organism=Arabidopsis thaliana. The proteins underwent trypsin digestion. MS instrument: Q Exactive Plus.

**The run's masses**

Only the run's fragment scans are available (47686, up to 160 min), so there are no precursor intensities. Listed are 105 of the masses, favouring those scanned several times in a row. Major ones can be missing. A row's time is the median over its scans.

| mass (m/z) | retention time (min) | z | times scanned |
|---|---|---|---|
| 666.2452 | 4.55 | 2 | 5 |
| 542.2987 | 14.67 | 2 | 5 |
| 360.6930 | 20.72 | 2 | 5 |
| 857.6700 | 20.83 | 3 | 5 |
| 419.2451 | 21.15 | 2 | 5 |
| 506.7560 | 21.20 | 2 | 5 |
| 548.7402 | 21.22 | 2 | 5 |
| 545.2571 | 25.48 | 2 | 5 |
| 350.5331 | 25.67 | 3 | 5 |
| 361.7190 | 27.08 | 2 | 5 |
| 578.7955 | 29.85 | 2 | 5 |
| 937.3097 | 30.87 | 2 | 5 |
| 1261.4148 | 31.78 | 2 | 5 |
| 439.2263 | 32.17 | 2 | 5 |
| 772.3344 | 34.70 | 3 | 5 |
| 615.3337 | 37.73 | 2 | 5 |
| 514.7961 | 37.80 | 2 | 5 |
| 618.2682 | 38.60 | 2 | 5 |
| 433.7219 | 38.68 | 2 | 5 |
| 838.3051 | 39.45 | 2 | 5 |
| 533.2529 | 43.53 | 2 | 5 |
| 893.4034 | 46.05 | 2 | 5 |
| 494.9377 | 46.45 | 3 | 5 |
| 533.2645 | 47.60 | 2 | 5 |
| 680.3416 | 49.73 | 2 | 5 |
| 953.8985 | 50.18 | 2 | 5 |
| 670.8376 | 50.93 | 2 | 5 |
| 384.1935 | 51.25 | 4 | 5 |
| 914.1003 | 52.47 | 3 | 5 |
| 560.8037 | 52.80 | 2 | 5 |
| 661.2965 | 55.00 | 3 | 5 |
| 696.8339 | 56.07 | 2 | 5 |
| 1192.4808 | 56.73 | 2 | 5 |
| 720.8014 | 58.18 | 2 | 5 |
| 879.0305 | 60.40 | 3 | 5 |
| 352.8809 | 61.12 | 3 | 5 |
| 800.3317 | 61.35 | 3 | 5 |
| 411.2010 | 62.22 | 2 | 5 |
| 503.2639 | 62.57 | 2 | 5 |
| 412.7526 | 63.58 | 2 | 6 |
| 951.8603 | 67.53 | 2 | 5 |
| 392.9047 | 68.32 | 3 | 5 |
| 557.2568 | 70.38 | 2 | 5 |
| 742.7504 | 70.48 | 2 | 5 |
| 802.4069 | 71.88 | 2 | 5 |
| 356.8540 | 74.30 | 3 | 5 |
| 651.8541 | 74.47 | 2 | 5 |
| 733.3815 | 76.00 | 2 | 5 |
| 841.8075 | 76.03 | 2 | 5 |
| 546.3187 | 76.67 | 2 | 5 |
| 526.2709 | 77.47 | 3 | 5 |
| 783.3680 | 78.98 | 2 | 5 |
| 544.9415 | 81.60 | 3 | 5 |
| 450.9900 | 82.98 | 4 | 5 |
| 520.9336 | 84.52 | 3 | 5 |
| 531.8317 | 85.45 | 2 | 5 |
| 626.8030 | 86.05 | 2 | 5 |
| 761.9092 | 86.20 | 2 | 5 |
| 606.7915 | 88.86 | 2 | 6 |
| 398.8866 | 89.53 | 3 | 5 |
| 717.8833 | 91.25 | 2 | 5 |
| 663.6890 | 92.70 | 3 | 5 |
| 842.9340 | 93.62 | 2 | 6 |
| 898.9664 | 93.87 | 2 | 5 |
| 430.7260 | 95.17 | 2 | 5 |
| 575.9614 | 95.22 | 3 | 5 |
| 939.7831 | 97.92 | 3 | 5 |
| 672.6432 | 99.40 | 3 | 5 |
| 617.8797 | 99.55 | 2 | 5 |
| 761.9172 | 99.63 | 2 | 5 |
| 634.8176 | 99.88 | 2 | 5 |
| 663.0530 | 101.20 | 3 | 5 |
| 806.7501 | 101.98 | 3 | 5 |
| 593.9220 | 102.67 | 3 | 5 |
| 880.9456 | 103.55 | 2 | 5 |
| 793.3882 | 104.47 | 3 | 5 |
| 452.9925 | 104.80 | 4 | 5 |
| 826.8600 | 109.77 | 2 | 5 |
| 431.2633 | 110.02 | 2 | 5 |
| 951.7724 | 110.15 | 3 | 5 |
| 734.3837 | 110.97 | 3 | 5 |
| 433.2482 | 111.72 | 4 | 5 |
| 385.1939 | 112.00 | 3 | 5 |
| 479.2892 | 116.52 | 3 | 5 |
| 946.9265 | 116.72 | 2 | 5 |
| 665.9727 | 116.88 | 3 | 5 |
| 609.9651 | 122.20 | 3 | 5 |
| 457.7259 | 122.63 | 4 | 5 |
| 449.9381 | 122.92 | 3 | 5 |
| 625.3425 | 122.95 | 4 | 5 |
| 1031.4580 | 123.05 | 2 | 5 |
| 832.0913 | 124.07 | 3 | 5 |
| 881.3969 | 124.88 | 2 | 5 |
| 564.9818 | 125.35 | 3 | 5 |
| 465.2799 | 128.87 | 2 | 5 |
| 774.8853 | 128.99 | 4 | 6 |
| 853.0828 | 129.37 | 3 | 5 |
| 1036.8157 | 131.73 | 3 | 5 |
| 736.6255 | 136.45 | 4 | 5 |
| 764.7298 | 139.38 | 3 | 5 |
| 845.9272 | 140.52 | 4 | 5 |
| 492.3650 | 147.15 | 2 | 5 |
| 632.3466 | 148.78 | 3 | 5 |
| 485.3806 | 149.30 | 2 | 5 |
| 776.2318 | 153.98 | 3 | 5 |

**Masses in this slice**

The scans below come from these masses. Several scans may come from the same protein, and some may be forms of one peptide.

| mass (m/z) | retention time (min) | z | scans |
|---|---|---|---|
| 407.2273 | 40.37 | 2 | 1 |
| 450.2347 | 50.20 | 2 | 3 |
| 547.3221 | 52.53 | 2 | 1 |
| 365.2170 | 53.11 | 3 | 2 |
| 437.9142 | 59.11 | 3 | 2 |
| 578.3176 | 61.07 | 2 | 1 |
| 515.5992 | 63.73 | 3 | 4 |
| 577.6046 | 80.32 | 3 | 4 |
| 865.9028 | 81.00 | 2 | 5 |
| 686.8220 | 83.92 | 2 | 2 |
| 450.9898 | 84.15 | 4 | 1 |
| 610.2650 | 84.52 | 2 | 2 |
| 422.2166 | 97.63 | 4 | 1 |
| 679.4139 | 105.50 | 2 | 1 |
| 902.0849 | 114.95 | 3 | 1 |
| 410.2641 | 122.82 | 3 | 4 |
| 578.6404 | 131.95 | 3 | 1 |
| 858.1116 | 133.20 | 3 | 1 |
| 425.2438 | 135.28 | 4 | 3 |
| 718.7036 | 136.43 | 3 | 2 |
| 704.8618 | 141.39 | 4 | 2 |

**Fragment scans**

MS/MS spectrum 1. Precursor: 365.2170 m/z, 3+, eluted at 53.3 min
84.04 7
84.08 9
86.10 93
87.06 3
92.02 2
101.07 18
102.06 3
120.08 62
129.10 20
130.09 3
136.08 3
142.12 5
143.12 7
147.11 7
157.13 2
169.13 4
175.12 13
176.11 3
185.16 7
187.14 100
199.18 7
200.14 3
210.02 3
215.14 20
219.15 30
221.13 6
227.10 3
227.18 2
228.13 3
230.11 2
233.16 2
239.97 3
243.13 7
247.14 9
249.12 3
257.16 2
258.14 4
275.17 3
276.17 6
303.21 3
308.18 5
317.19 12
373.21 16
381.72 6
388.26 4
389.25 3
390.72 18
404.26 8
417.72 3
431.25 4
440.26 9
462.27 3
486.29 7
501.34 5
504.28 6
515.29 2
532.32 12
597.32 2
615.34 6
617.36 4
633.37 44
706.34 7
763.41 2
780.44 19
Fragment ions: 84.04 -> Q-NH3 immonium; 84.08 -> K-NH3 immonium; 86.10 -> L/I immonium; 101.07 -> Q immonium; 120.08 -> F immonium; 175.12 -> y1; 187.14 -> a2; 215.14 -> b2; 219.15 -> int(VF-CO); 221.13 -> int(FT-CO); 230.11 -> int(TQ); 247.14 -> int(VF); 249.12 -> int(FT); 303.21 -> y2; 308.18 -> y5-H2O++; 317.19 -> y5++; 381.72 -> y6-H2O++; 390.72 -> y6++; 404.26 -> y3; 431.25 -> y7-H2O++; 440.26 -> y7++; 515.29 -> y4-NH3; 532.32 -> y4; 633.37 -> y5; 763.41 -> y6-NH3; 780.44 -> y6
Assignment: TIVFTQTKR
Conf.: confident, 99%
From: DEAD-box ATP-dependent RNA helicase 3, chloroplastic (RH3, Q8L7S8)

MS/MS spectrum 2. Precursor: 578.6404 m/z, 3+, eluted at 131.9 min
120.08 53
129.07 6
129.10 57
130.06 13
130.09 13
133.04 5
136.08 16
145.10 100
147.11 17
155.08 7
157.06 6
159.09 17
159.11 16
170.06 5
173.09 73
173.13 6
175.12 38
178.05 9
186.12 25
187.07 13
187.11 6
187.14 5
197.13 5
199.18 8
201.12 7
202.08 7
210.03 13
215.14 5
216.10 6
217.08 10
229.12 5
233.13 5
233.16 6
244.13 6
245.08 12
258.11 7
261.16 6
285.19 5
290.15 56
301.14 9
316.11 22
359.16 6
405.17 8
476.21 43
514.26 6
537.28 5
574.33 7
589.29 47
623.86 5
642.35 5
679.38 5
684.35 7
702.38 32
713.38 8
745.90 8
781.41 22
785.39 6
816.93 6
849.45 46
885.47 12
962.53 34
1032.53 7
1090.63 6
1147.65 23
Fragment ions: 120.08 -> F immonium; 145.10 -> a2; 155.08 -> b2-H2O; 173.09 -> b2; 175.12 -> y1; 186.12 -> int(GK); 187.07 -> int(AD); 201.12 -> int(EV-CO); 217.08 -> int(DE-CO); 229.12 -> int(EV); 233.16 -> int(IF-CO); 244.13 -> b3; 245.08 -> int(DE); 258.11 -> int(AAD); 261.16 -> int(IF); 285.19 -> int(VGK); 290.15 -> y2; 316.11 -> int(ADE); 359.16 -> b4; 405.17 -> y3; 476.21 -> y4; 574.33 -> y10++; 589.29 -> y5; 623.86 -> y11++; 679.38 -> y12-H2O++; 702.38 -> y6; 745.90 -> y13++; 781.41 -> y14++; 816.93 -> y15++; 849.45 -> y7; 885.47 -> b9; 962.53 -> y8; 1032.53 -> b10; 1090.63 -> y9; 1147.65 -> y10
Assignment: TAADEVGKIFLIADDR
Conf.: confident, 99%
From: DEAD-box ATP-dependent RNA helicase 3, chloroplastic (RH3, Q8L7S8)

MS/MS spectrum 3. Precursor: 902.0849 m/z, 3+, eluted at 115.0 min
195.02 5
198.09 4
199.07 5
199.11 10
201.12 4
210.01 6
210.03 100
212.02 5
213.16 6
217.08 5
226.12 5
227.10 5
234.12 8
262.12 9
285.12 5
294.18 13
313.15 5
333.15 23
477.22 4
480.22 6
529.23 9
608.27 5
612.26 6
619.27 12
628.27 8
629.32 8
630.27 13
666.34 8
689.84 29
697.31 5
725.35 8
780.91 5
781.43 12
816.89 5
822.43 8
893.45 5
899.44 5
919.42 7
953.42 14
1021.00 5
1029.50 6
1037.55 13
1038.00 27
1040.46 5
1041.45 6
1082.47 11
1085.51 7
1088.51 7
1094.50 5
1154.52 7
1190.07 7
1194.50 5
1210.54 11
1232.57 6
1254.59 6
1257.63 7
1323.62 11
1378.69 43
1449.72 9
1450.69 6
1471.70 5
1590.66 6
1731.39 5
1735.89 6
Fragment ions: 199.11 -> b2; 294.18 -> y2; 313.15 -> int(PQS); 529.23 -> b5; 612.26 -> b6-H2O; 630.27 -> b6; 666.34 -> y4; 689.84 -> y11++; 725.35 -> y12++; 822.43 -> y6; 953.42 -> b9; 1029.50 -> y18-NH3++; 1037.55 -> y8; 1038.00 -> y18++; 1040.46 -> b10; 1041.45 -> b10 M+1; 1088.51 -> y19++; 1378.69 -> y11; 1449.72 -> y12
Assignment: TPQSDTPPESNTAPEDSKGVWWFK
Conf.: fairly confident, 90%
From: Temperature-induced lipocalin-1 (TIL, Q9FGT8)

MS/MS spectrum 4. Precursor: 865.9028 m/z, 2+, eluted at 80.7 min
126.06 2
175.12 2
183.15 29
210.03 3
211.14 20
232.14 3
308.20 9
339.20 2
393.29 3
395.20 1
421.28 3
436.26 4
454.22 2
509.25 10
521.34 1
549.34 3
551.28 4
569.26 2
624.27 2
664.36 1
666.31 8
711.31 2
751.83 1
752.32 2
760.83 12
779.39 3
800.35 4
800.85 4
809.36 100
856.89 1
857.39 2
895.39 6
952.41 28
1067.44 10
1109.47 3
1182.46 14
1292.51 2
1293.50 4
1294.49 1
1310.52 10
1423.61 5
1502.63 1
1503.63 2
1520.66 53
Fragment ions: 175.12 -> y1; 183.15 -> a2; 211.14 -> b2; 232.14 -> y2; 308.20 -> b3; 339.20 -> int(PLQ); 393.29 -> a4; 395.20 -> y3; 421.28 -> b4; 436.26 -> int(PPLQ); 509.25 -> y4; 521.34 -> a5; 549.34 -> b5; 551.28 -> int(PPLQD); 569.26 -> int(PLQDD); 624.27 -> y5; 664.36 -> b6; 666.31 -> int(PPLQDD); 711.31 -> y6; 751.83 -> y14-H2O++; 752.32 -> y14-NH3++; 760.83 -> y14++; 779.39 -> b7; 800.35 -> y15-H2O++; 800.85 -> y15-NH3++; 809.36 -> y15++; 856.89 -> parent-H2O++; 857.39 -> parent-NH3++; 895.39 -> y8; 952.41 -> y9; 1067.44 -> y10; 1182.46 -> y11; 1292.51 -> y12-H2O; 1293.50 -> y12-NH3; 1310.52 -> y12; 1423.61 -> y13; 1503.63 -> y14-NH3; 1520.66 -> y14
Assignment: LPPLQDDGPSSDNYGR
Conf.: confident, 99%
From: DEAD-box ATP-dependent RNA helicase 3, chloroplastic (RH3, Q8L7S8)

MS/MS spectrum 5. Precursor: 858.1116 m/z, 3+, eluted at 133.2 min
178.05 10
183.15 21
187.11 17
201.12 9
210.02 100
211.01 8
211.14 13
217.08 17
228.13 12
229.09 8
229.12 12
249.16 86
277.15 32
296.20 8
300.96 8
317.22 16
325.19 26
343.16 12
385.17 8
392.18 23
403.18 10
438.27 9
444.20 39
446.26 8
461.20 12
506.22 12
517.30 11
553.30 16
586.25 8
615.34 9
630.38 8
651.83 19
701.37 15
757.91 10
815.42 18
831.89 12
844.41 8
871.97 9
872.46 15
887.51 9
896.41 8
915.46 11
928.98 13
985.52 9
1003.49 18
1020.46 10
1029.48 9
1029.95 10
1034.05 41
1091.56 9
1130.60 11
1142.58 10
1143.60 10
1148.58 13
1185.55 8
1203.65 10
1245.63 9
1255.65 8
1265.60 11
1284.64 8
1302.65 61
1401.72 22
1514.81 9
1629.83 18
Fragment ions: 183.15 -> int(PL-CO); 201.12 -> int(LD-CO); 211.14 -> int(PL); 228.13 -> int(LN); 229.12 -> int(LD); 249.16 -> a2; 277.15 -> b2; 317.22 -> y3; 325.19 -> int(NPL); 343.16 -> int(LDN); 392.18 -> b3; 438.27 -> int(PLNI); 446.26 -> y4; 506.22 -> b4; 517.30 -> y5; 553.30 -> int(PLNID); 586.25 -> b5-NH3; 630.38 -> y6; 651.83 -> y12++; 701.37 -> y13++; 757.91 -> y14++; 815.42 -> y15++; 871.97 -> y16++; 872.46 -> y16++ M+1; 887.51 -> y8; 928.98 -> y17++; 985.52 -> y18++; 1034.05 -> y19++; 1130.60 -> y10; 1148.58 -> y21++; 1245.63 -> y11; 1284.64 -> y12-H2O; 1302.65 -> y12; 1401.72 -> y13; 1514.81 -> y14; 1629.83 -> y15
Assignment: YLDNPLNIDLVGDQDEKLAEGIK
Conf.: confident, 99%
From: DEAD-box ATP-dependent RNA helicase 3, chloroplastic (RH3, Q8L7S8)

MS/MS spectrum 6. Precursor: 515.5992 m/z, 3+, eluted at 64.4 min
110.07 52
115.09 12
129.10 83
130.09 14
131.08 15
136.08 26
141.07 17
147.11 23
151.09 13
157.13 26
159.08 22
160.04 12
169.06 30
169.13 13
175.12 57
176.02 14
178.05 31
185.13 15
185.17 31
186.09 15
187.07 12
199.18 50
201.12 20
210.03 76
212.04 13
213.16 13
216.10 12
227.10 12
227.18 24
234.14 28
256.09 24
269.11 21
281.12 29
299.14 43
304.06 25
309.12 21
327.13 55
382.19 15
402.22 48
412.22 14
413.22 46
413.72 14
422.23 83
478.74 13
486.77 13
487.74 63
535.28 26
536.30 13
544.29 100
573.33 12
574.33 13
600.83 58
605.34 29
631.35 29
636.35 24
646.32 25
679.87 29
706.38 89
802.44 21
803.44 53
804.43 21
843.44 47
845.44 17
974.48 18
Fragment ions: 110.07 -> H immonium; 157.13 -> int(AI-CO); 159.08 -> a2; 169.06 -> b2-H2O; 175.12 -> y1; 185.13 -> int(AI); 187.07 -> b2; 199.18 -> int(IL-CO); 216.10 -> int(SQ); 227.18 -> int(IL); 256.09 -> b3-H2O; 269.11 -> int(MH); 327.13 -> b4-H2O; 382.19 -> int(LMH); 413.22 -> y7-H2O++; 413.72 -> y7-NH3++; 422.23 -> y7++; 478.74 -> y8-H2O++; 487.74 -> y8++; 535.28 -> y9-H2O++; 544.29 -> y9++; 600.83 -> y10++; 605.34 -> y5; 636.35 -> y11++; 679.87 -> y12++; 706.38 -> y6; 843.44 -> y7; 974.48 -> y8
Assignment: EGSAILMHTSSQKR
Conf.: confident, 99%
From: DEAD-box ATP-dependent RNA helicase 3, chloroplastic (RH3, Q8L7S8)

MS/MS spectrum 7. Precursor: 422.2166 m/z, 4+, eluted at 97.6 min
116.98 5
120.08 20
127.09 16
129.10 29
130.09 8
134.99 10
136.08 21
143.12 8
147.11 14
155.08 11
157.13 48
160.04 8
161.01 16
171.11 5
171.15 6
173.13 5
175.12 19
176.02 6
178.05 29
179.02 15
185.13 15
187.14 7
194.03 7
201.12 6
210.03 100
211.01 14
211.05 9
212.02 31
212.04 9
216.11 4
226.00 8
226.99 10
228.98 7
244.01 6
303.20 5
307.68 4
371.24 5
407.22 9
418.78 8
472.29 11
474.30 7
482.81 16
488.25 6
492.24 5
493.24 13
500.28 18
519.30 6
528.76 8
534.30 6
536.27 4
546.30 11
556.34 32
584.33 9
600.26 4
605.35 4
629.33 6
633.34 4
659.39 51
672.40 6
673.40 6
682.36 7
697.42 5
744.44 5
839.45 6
Fragment ions: 120.08 -> F immonium; 127.09 -> b2-NH3++; 136.08 -> Y immonium; 175.12 -> y1; 371.24 -> b3; 407.22 -> y6++; 472.29 -> a4; 493.24 -> y8++; 500.28 -> b4; 528.76 -> y9++; 629.33 -> b5; 633.34 -> y5-NH3
Assignment: RLTEEAGDYTAFRR at M+1
Conf.: fairly confident, 90%
From: DEAD-box ATP-dependent RNA helicase 3, chloroplastic (RH3, Q8L7S8)

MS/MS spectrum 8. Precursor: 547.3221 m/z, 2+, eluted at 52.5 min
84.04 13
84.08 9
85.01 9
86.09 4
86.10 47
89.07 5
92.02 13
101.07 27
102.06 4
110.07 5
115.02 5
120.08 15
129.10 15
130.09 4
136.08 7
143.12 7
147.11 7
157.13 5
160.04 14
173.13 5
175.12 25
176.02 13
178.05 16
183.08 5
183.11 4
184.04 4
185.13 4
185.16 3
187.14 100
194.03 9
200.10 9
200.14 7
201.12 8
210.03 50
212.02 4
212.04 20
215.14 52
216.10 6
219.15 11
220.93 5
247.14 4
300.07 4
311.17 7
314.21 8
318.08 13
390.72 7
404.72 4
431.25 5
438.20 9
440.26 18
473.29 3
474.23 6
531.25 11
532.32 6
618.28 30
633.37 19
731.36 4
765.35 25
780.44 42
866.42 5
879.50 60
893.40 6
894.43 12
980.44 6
Same neutral mass as scan 1, at another charge. Recurring here: that scan's b2, y1, y4, y5, y6, y6++ and y7++.
Fragment ions: 84.04 -> Q-NH3 immonium; 84.08 -> K-NH3 immonium; 86.10 -> L/I immonium; 101.07 -> Q immonium; 120.08 -> F immonium; 175.12 -> y1; 187.14 -> a2; 215.14 -> b2; 219.15 -> int(VF-CO); 247.14 -> int(VF); 314.21 -> b3; 390.72 -> y6++; 431.25 -> y7-H2O++; 440.26 -> y7++; 532.32 -> y4; 633.37 -> y5; 780.44 -> y6; 879.50 -> y7
Assignment: TIVFTQTKR
Conf.: confident, 99%
From: DEAD-box ATP-dependent RNA helicase 3, chloroplastic (RH3, Q8L7S8)

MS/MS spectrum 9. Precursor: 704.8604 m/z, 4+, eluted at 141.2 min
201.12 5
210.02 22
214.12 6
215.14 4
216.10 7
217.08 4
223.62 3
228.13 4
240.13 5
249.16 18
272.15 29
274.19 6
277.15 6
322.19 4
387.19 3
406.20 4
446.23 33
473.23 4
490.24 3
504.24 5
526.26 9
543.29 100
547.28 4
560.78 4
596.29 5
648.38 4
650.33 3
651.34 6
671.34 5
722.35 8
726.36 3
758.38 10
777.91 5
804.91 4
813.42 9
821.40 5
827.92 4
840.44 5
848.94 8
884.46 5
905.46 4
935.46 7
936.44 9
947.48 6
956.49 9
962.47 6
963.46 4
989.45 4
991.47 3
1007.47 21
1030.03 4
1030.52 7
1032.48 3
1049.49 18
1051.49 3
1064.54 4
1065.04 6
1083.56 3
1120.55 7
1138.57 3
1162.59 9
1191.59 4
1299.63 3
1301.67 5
Fragment ions: 201.12 -> int(LS); 214.12 -> int(AAA); 216.10 -> int(SQ); 217.08 -> int(TD); 223.62 -> y4++; 249.16 -> a2; 272.15 -> y5++; 277.15 -> b2; 322.19 -> int(LAH); 387.19 -> int(EEK); 406.20 -> b3; 446.23 -> y4; 473.23 -> y9-NH3++; 504.24 -> b9++; 526.26 -> y5-NH3; 543.29 -> y5; 560.78 -> b10++; 596.29 -> b11++; 650.33 -> y12++; 671.34 -> y6; 758.38 -> y7; 777.91 -> y15++; 804.91 -> y16-NH3++; 813.42 -> y16++; 821.40 -> b7; 827.92 -> b16++; 840.44 -> y17-NH3++; 848.94 -> y17++; 884.46 -> b17++; 936.44 -> b8; 947.48 -> b19-H2O++; 956.49 -> b19++; 962.47 -> y9; 989.45 -> b9-H2O; 1007.47 -> b9; 1030.03 -> b20++; 1032.48 -> y10-NH3; 1049.49 -> y10; 1064.54 -> b21-H2O++; 1065.04 -> b21-NH3++; 1120.55 -> b10; 1162.59 -> y11; 1191.59 -> b11; 1299.63 -> y12
Assignment: LYEEKGTDALAAALAHLSGFSQPPSSR
Conf.: confident, 99%
From: DEAD-box ATP-dependent RNA helicase 3, chloroplastic (RH3, Q8L7S8)

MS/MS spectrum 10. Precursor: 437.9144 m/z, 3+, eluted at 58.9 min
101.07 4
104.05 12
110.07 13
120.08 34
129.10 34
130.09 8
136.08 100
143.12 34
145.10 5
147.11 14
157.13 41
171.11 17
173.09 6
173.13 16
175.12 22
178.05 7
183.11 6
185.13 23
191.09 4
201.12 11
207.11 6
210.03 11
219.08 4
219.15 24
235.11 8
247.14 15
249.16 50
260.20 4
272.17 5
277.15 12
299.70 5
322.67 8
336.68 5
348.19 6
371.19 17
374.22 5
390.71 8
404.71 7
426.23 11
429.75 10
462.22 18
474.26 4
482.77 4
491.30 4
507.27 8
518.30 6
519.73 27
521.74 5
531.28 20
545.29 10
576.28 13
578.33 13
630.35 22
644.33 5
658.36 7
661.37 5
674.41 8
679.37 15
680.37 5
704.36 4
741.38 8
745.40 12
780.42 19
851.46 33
Fragment ions: 136.08 -> Y immonium; 175.12 -> y1; 249.16 -> a2; 277.15 -> b2; 348.19 -> b3; 390.71 -> y7++; 426.23 -> y8++; 482.77 -> y9++; 491.30 -> y4; 518.30 -> y10++; 578.33 -> y5; 661.37 -> y6-H2O; 679.37 -> y6; 780.42 -> y7; 851.46 -> y8
Assignment: LYAIATTSTSKR
Conf.: confident, 99%
From: DEAD-box ATP-dependent RNA helicase 3, chloroplastic (RH3, Q8L7S8)

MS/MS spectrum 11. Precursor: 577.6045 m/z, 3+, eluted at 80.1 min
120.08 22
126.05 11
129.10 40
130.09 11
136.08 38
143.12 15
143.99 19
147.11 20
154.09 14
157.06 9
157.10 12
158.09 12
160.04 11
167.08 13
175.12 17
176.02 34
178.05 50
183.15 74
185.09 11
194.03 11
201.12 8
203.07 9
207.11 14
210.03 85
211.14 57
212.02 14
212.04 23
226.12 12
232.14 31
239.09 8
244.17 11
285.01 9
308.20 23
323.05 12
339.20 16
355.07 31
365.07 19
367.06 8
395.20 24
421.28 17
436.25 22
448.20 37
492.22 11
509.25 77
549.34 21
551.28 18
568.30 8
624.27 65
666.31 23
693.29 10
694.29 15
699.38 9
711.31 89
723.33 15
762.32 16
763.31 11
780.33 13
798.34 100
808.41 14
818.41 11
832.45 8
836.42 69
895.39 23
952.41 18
The same neutral mass as scan 4, in a different charge state. Recurring here: scan 4's y1, y2, y3, y4, y5, y6, y8 and y9.
Fragment ions: 136.08 -> Y immonium; 157.10 -> int(PS-CO); 158.09 -> y1-NH3; 167.08 -> int(PS-H2O); 175.12 -> y1; 183.15 -> a2; 185.09 -> int(PS); 203.07 -> int(SD); 211.14 -> b2; 232.14 -> y2; 308.20 -> b3; 339.20 -> int(PLQ); 395.20 -> y3; 421.28 -> b4; 436.25 -> int(PPLQ); 448.20 -> y8++; 492.22 -> y4-NH3; 509.25 -> y4; 549.34 -> b5; 551.28 -> int(PPLQD); 624.27 -> y5; 666.31 -> int(PPLQDD); 693.29 -> y6-H2O; 694.29 -> y6-NH3; 711.31 -> y6; 780.33 -> y7-H2O; 798.34 -> y7; 808.41 -> a8; 818.41 -> b8-H2O; 836.42 -> b8; 895.39 -> y8; 952.41 -> y9
Assignment: LPPLQDDGPSSDNYGR
Conf.: confident, 99%
From: DEAD-box ATP-dependent RNA helicase 3, chloroplastic (RH3, Q8L7S8)

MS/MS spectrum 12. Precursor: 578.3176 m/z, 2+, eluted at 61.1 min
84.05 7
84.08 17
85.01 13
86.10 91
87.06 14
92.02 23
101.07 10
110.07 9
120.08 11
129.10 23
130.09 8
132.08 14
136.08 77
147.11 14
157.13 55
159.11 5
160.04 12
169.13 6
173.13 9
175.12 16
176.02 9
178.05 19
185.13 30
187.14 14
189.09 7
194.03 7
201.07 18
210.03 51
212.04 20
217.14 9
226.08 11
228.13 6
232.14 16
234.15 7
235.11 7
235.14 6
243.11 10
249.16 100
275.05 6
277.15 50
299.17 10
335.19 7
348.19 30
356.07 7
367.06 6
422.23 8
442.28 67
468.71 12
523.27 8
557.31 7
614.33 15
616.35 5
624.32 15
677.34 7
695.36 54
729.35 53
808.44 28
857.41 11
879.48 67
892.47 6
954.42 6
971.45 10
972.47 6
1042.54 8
Against scan 10, this peptide measures about 156.10 Da lighter. The peaks in common include scan 10's b2 and b3. Shifted by that mass: scan 10's y4 to 335.19 (y3 here), y5 to 422.23 (y4 here), y6 to 523.27 (y5 here), y7 to 624.32 (y6 here), y8 to 695.36 (y7 here).
Fragment ions: 84.08 -> K-NH3 immonium; 86.10 -> L/I immonium; 129.10 -> y1-H2O; 130.09 -> y1-NH3; 136.08 -> Y immonium; 147.11 -> y1; 157.13 -> int(AI-CO); 185.13 -> int(AI); 189.09 -> int(TS); 234.15 -> y2; 235.11 -> int(YA); 249.16 -> a2; 277.15 -> b2; 335.19 -> y3; 348.19 -> b3; 422.23 -> y4; 523.27 -> y5; 624.32 -> y6; 677.34 -> y7-H2O; 695.36 -> y7; 808.44 -> y8; 879.48 -> y9; 1042.54 -> y10
Assignment: LYAIATTSTSK
Conf.: confident, 99%
From: DEAD-box ATP-dependent RNA helicase 3, chloroplastic (RH3, Q8L7S8)

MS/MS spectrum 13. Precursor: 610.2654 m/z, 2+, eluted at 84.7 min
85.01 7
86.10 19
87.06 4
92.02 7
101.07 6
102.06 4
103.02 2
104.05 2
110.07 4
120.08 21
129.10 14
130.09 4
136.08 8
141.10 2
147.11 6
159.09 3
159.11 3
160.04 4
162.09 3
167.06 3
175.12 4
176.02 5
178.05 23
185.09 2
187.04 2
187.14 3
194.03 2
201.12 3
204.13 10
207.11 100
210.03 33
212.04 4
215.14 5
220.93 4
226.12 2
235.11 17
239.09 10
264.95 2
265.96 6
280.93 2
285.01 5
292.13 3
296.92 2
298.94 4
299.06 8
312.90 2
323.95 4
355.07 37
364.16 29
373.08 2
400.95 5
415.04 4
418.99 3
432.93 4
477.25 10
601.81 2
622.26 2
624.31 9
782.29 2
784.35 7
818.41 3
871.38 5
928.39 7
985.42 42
Fragment ions: 86.10 -> L/I immonium; 120.08 -> F immonium; 129.10 -> y1-H2O; 130.09 -> y1-NH3; 147.11 -> y1; 204.13 -> y2; 207.11 -> a2; 235.11 -> b2; 292.13 -> b3; 364.16 -> y3; 477.25 -> y4; 624.31 -> y5; 784.35 -> y6; 871.38 -> y7; 928.39 -> y8; 985.42 -> y9
Assignment: SFGGSC[Carbamidomethyl]FIC[Carbamidomethyl]GK
Conf.: confident, 99%
From: DEAD-box ATP-dependent RNA helicase 3, chloroplastic (RH3, Q8L7S8)

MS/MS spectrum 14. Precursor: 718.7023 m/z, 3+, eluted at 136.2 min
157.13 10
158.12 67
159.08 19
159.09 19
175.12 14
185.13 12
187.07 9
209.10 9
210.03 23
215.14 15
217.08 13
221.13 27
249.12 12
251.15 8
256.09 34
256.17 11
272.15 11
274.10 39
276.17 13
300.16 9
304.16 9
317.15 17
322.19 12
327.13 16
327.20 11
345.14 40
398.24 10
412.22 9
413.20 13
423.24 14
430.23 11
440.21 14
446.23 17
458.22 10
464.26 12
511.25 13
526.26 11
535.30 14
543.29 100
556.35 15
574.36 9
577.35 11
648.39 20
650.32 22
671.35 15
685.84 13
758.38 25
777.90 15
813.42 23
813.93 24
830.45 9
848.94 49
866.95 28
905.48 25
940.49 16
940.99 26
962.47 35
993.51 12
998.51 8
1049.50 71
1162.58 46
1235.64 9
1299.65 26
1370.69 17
Against scan 9, this peptide measures about 662.33 Da lighter. The peaks in common include that scan's y9, y10, y11, y12, y12++, y15++, y16++ and y17++. Shifted by that mass: scan 9's b7 to 159.08 (b2 here), b9 to 345.14 (b4 here), b10 to 458.22 (b5 here).
Fragment ions: 157.13 -> int(AL-CO); 159.08 -> b2; 175.12 -> y1; 185.13 -> int(AL); 187.07 -> int(DA); 209.10 -> int(AH); 217.08 -> int(TD); 251.15 -> int(HL); 256.09 -> b3-H2O; 256.17 -> int(ALA); 272.15 -> y5++; 274.10 -> b3; 300.16 -> int(DAL); 317.15 -> a4; 322.19 -> int(LAH); 327.13 -> b4-H2O; 327.20 -> int(ALAA); 345.14 -> b4; 430.23 -> a5; 440.21 -> b5-H2O; 446.23 -> y4; 458.22 -> b5; 511.25 -> b6-H2O; 526.26 -> y5-NH3; 543.29 -> y5; 650.32 -> y12++; 685.84 -> y13++; 758.38 -> y7; 777.90 -> y15++; 813.42 -> y16++; 813.93 -> y16++ M+1; 848.94 -> y17++; 905.48 -> y18++; 962.47 -> y9; 998.51 -> y20++; 1049.50 -> y10; 1162.58 -> y11; 1299.65 -> y12; 1370.69 -> y13
Assignment: GTDALAAALAHLSGFSQPPSSR
Conf.: confident, 99%
From: DEAD-box ATP-dependent RNA helicase 3, chloroplastic (RH3, Q8L7S8)

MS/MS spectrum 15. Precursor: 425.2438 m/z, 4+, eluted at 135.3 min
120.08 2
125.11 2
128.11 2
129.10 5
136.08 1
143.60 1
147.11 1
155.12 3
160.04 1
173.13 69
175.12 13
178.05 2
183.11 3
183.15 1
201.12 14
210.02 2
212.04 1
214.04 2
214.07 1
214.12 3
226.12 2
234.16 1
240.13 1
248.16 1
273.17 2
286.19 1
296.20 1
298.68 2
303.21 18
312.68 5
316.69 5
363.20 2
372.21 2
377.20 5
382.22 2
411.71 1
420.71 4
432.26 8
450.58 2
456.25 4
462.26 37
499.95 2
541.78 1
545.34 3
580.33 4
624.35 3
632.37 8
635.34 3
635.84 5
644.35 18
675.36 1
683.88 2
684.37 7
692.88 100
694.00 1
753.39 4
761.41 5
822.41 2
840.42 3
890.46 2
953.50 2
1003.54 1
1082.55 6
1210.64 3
Fragment ions: 143.60 -> y2-NH3++; 173.13 -> a2; 175.12 -> y1; 183.11 -> b2-H2O; 201.12 -> b2; 226.12 -> int(PQ); 273.17 -> y4++; 286.19 -> y2-NH3; 296.20 -> b3-H2O; 303.21 -> y2; 316.69 -> y5++; 372.21 -> y6-H2O++; 382.22 -> int(PQR); 432.26 -> y3; 462.26 -> y11+++; 499.95 -> y12+++; 545.34 -> y4; 580.33 -> y9++; 624.35 -> int(PQRLE); 632.37 -> y5; 635.34 -> y10-H2O++; 635.84 -> y10-NH3++; 644.35 -> y10++; 683.88 -> y11-H2O++; 684.37 -> y11-NH3++; 692.88 -> y11++; 753.39 -> int(PQRLEE); 761.41 -> y6; 890.46 -> y7; 1003.54 -> y8
Assignment: LSLPQRLEESLEKR
Conf.: confident, 99%
From: DEAD-box ATP-dependent RNA helicase 3, chloroplastic (RH3, Q8L7S8)

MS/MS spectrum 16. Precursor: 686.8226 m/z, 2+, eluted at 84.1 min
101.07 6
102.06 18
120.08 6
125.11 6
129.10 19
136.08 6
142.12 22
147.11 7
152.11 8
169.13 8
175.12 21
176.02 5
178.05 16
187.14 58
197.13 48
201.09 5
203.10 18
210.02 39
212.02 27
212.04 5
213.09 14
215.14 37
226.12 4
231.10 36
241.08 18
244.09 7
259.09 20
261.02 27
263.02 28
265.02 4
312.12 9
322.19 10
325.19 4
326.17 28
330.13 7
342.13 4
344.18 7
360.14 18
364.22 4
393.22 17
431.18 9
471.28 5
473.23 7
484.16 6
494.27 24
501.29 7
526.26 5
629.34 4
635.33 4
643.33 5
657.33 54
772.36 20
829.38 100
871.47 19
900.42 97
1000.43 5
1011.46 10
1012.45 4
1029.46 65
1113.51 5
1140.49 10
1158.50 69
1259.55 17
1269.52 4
Fragment ions: 102.06 -> E immonium; 120.08 -> F immonium; 136.08 -> Y immonium; 175.12 -> y1; 187.14 -> a2; 197.13 -> b2-H2O; 201.09 -> int(EA); 203.10 -> int(TE-CO); 213.09 -> int(TE-H2O); 215.14 -> b2; 231.10 -> int(TE); 241.08 -> int(EE-H2O); 244.09 -> int(AGD); 259.09 -> int(EE); 312.12 -> int(EEA-H2O); 322.19 -> y2; 326.17 -> b3-H2O; 330.13 -> int(EEA); 342.13 -> int(TEE-H2O); 344.18 -> b3; 360.14 -> int(TEE); 393.22 -> y3; 431.18 -> int(TEEA); 473.23 -> b4; 494.27 -> y4; 657.33 -> y5; 772.36 -> y6; 829.38 -> y7; 900.42 -> y8; 1011.46 -> y9-H2O; 1029.46 -> y9; 1140.49 -> y10-H2O; 1158.50 -> y10; 1259.55 -> y11
Assignment: LTEEAGDYTAFR
Conf.: confident, 99%
From: DEAD-box ATP-dependent RNA helicase 3, chloroplastic (RH3, Q8L7S8)

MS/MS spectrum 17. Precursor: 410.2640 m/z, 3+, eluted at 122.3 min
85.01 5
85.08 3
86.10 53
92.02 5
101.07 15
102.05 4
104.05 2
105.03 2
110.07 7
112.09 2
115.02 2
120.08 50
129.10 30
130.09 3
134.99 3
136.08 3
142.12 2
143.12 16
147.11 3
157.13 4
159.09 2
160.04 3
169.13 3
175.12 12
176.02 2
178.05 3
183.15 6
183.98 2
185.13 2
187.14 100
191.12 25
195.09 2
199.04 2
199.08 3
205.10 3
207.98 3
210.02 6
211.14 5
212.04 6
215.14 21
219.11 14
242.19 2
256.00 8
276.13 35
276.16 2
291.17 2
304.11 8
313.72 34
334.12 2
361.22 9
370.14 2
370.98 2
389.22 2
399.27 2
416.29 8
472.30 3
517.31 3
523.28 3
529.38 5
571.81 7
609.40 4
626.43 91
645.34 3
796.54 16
Fragment ions: 86.10 -> L/I immonium; 112.09 -> R-NH3 immonium; 120.08 -> F immonium; 157.13 -> int(LA-CO); 175.12 -> y1; 183.15 -> int(IP-CO); 185.13 -> int(LA); 187.14 -> a2; 191.12 -> int(AF-CO); 205.10 -> int(FG); 211.14 -> int(IP); 215.14 -> b2; 219.11 -> int(AF); 242.19 -> int(IK); 276.13 -> int(AFG); 313.72 -> y5++; 389.22 -> int(LAFG); 399.27 -> y3-NH3; 416.29 -> y3; 472.30 -> y8++; 529.38 -> y4; 609.40 -> y5-NH3; 626.43 -> y5; 796.54 -> y7
Assignment: TLAFGIPIIKR
Conf.: confident, 99%
From: DEAD-box ATP-dependent RNA helicase 3, chloroplastic (RH3, Q8L7S8)

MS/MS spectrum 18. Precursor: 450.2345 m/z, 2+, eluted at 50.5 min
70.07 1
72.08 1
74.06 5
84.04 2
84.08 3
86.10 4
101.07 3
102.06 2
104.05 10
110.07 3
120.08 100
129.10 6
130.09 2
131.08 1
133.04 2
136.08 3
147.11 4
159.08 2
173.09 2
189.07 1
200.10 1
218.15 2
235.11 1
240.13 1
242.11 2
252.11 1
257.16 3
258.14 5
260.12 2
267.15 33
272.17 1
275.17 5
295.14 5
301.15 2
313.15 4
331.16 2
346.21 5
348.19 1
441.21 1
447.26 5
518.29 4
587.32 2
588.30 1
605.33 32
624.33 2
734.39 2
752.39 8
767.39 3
Fragment ions: 74.06 -> T immonium; 84.04 -> Q-NH3 immonium; 84.08 -> K-NH3 immonium; 101.07 -> Q immonium; 120.08 -> F immonium; 129.10 -> y1-H2O; 130.09 -> y1-NH3; 131.08 -> int(SA-CO); 147.11 -> y1; 159.08 -> int(SA); 173.09 -> int(AT); 200.10 -> int(AQ); 235.11 -> int(FS); 242.11 -> int(SAT-H2O); 257.16 -> y2-H2O; 258.14 -> y2-NH3; 260.12 -> int(SAT); 267.15 -> a2; 275.17 -> y2; 295.14 -> b2; 301.15 -> int(TAQ); 331.16 -> int(SATA); 346.21 -> y3; 447.26 -> y4; 518.29 -> y5; 587.32 -> y6-H2O; 588.30 -> y6-NH3; 605.33 -> y6; 734.39 -> y7-H2O; 752.39 -> y7
Assignment: FFSATAQK
Conf.: confident, 99%
From: DEAD-box ATP-dependent RNA helicase 3, chloroplastic (RH3, Q8L7S8)

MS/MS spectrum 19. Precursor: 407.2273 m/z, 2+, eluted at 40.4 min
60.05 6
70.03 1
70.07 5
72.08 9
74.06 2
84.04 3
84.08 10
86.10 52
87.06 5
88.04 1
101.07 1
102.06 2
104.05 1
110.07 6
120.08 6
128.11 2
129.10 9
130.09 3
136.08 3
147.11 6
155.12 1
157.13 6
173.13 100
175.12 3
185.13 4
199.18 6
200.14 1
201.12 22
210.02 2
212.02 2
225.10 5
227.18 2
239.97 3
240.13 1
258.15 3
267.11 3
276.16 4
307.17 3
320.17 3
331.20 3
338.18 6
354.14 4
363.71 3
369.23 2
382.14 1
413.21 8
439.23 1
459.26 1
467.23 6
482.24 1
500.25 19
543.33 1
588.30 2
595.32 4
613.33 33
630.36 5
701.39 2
Fragment ions: 60.05 -> a1; 84.04 -> E-H2O immonium; 84.08 -> K-NH3 immonium; 86.10 -> L/I immonium; 102.06 -> E immonium; 110.07 -> H immonium; 129.10 -> y1-H2O; 130.09 -> y1-NH3; 147.11 -> y1; 173.13 -> a2; 199.18 -> int(LL-CO); 201.12 -> b2; 225.10 -> int(SH); 227.18 -> int(LL); 258.15 -> y2-H2O; 267.11 -> int(HE); 276.16 -> y2; 307.17 -> y5++; 320.17 -> int(LSH-H2O); 338.18 -> int(LSH); 354.14 -> int(SHE); 363.71 -> y6++; 413.21 -> y3; 467.23 -> int(LSHE); 482.24 -> y4-H2O; 500.25 -> y4; 595.32 -> y5-H2O; 613.33 -> y5
Assignment: SLLSHEK
Conf.: confident, 99%
From: DEAD-box ATP-dependent RNA helicase 3, chloroplastic (RH3, Q8L7S8)

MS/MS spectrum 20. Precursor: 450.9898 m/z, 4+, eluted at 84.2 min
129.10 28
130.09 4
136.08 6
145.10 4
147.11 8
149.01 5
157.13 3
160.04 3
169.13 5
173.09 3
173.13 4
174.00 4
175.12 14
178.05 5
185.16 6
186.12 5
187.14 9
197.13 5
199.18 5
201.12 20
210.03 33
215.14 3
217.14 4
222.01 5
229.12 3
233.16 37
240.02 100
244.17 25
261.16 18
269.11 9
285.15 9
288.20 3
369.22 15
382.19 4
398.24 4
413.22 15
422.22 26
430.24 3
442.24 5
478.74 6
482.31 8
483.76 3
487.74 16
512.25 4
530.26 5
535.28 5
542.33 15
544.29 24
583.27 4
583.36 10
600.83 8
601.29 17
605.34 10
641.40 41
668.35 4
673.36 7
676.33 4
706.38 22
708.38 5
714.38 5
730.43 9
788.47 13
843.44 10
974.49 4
Relative to scan 6, the neutral mass is about 256.15 Da heavier. Shared peaks include that scan's y5, y6, y7, y7++, y8, y8++, y9++ and y10++.
Fragment ions: 175.12 -> y1; 382.19 -> int(LMH); 413.22 -> y7-H2O++; 422.22 -> y7++; 478.74 -> y8-H2O++; 487.74 -> y8++; 512.25 -> b6-H2O; 530.26 -> b6; 535.28 -> y9-H2O++; 544.29 -> y9++; 600.83 -> y10++; 601.29 -> b7; 605.34 -> y5; 706.38 -> y6; 708.38 -> y13++; 714.38 -> b8; 843.44 -> y7; 974.49 -> y8
Assignment: AGKEGSAILMHTSSQKR
Conf.: confident, 99%
From: DEAD-box ATP-dependent RNA helicase 3, chloroplastic (RH3, Q8L7S8)

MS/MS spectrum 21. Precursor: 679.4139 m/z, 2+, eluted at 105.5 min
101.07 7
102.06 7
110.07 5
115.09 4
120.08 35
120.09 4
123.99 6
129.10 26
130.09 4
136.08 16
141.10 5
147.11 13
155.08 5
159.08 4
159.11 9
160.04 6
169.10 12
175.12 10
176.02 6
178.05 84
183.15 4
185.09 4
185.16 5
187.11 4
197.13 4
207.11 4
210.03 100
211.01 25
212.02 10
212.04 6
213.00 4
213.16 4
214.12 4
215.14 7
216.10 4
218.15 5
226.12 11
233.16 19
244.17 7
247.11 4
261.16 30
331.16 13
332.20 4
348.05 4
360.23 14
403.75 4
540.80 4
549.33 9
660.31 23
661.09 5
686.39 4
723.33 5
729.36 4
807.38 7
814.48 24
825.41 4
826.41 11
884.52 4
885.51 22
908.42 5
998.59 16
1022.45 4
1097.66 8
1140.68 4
Fragment ions: 102.06 -> E immonium; 120.08 -> F immonium; 129.10 -> y1-H2O; 130.09 -> y1-NH3; 147.11 -> y1; 218.15 -> y2; 233.16 -> a2; 261.16 -> b2; 360.23 -> b3; 549.33 -> y10++; 814.48 -> y7; 885.51 -> y8; 998.59 -> y9; 1097.66 -> y10; 1140.68 -> b10
Assignment: FLVLAPTRELAK
Conf.: confident, 99%
From: DEAD-box ATP-dependent RNA helicase 3, chloroplastic (RH3, Q8L7S8)

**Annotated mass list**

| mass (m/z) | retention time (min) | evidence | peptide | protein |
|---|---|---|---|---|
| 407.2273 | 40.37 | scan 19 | SLLSHEK | RH3 |
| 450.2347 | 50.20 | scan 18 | FFSATAQK | RH3 |
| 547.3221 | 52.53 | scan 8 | TIVFTQTKR | RH3 |
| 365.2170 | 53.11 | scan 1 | TIVFTQTKR | RH3 |
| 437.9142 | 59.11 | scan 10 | LYAIATTSTSKR | RH3 |
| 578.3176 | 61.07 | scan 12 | LYAIATTSTSK | RH3 |
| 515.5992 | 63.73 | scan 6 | EGSAILMHTSSQKR | RH3 |
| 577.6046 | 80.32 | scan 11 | LPPLQDDGPSSDNYGR | RH3 |
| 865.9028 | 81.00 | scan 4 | LPPLQDDGPSSDNYGR | RH3 |
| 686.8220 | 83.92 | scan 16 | LTEEAGDYTAFR | RH3 |
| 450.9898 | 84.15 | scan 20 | AGKEGSAILMHTSSQKR | RH3 |
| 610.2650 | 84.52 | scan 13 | SFGGSC[Carbamidomethyl]FIC[Carbamidomethyl]GK | RH3 |
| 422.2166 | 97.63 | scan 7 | RLTEEAGDYTAFRR at M+1 | RH3 |
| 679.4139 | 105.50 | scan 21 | FLVLAPTRELAK | RH3 |
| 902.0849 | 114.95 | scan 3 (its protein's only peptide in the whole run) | TPQSDTPPESNTAPEDSKGVWWFK | TIL (rests on one peptide) |
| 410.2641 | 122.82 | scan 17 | TLAFGIPIIKR | RH3 |
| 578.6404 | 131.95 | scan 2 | TAADEVGKIFLIADDR | RH3 |
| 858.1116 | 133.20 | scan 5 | YLDNPLNIDLVGDQDEKLAEGIK | RH3 |
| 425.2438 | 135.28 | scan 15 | LSLPQRLEESLEKR | RH3 |
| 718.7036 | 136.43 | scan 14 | GTDALAAALAHLSGFSQPPSSR | RH3 |
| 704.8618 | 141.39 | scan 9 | LYEEKGTDALAAALAHLSGFSQPPSSR | RH3 |

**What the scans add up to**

- Scans 1, 2, 4, 5, 6, 7, 8, 9, 10, 11, 12, 13, 14, 15, 16, 17, 18, 19, 20 and 21: 18 peptides of DEAD-box ATP-dependent RNA helicase 3, chloroplastic (RH3, Q8L7S8). These scans cover residues 107-120, 153-176, 183-194, 304-338, 354-362, 444-460, 506-547, 580-595, 628-643 and 724-734 of its 748 residues.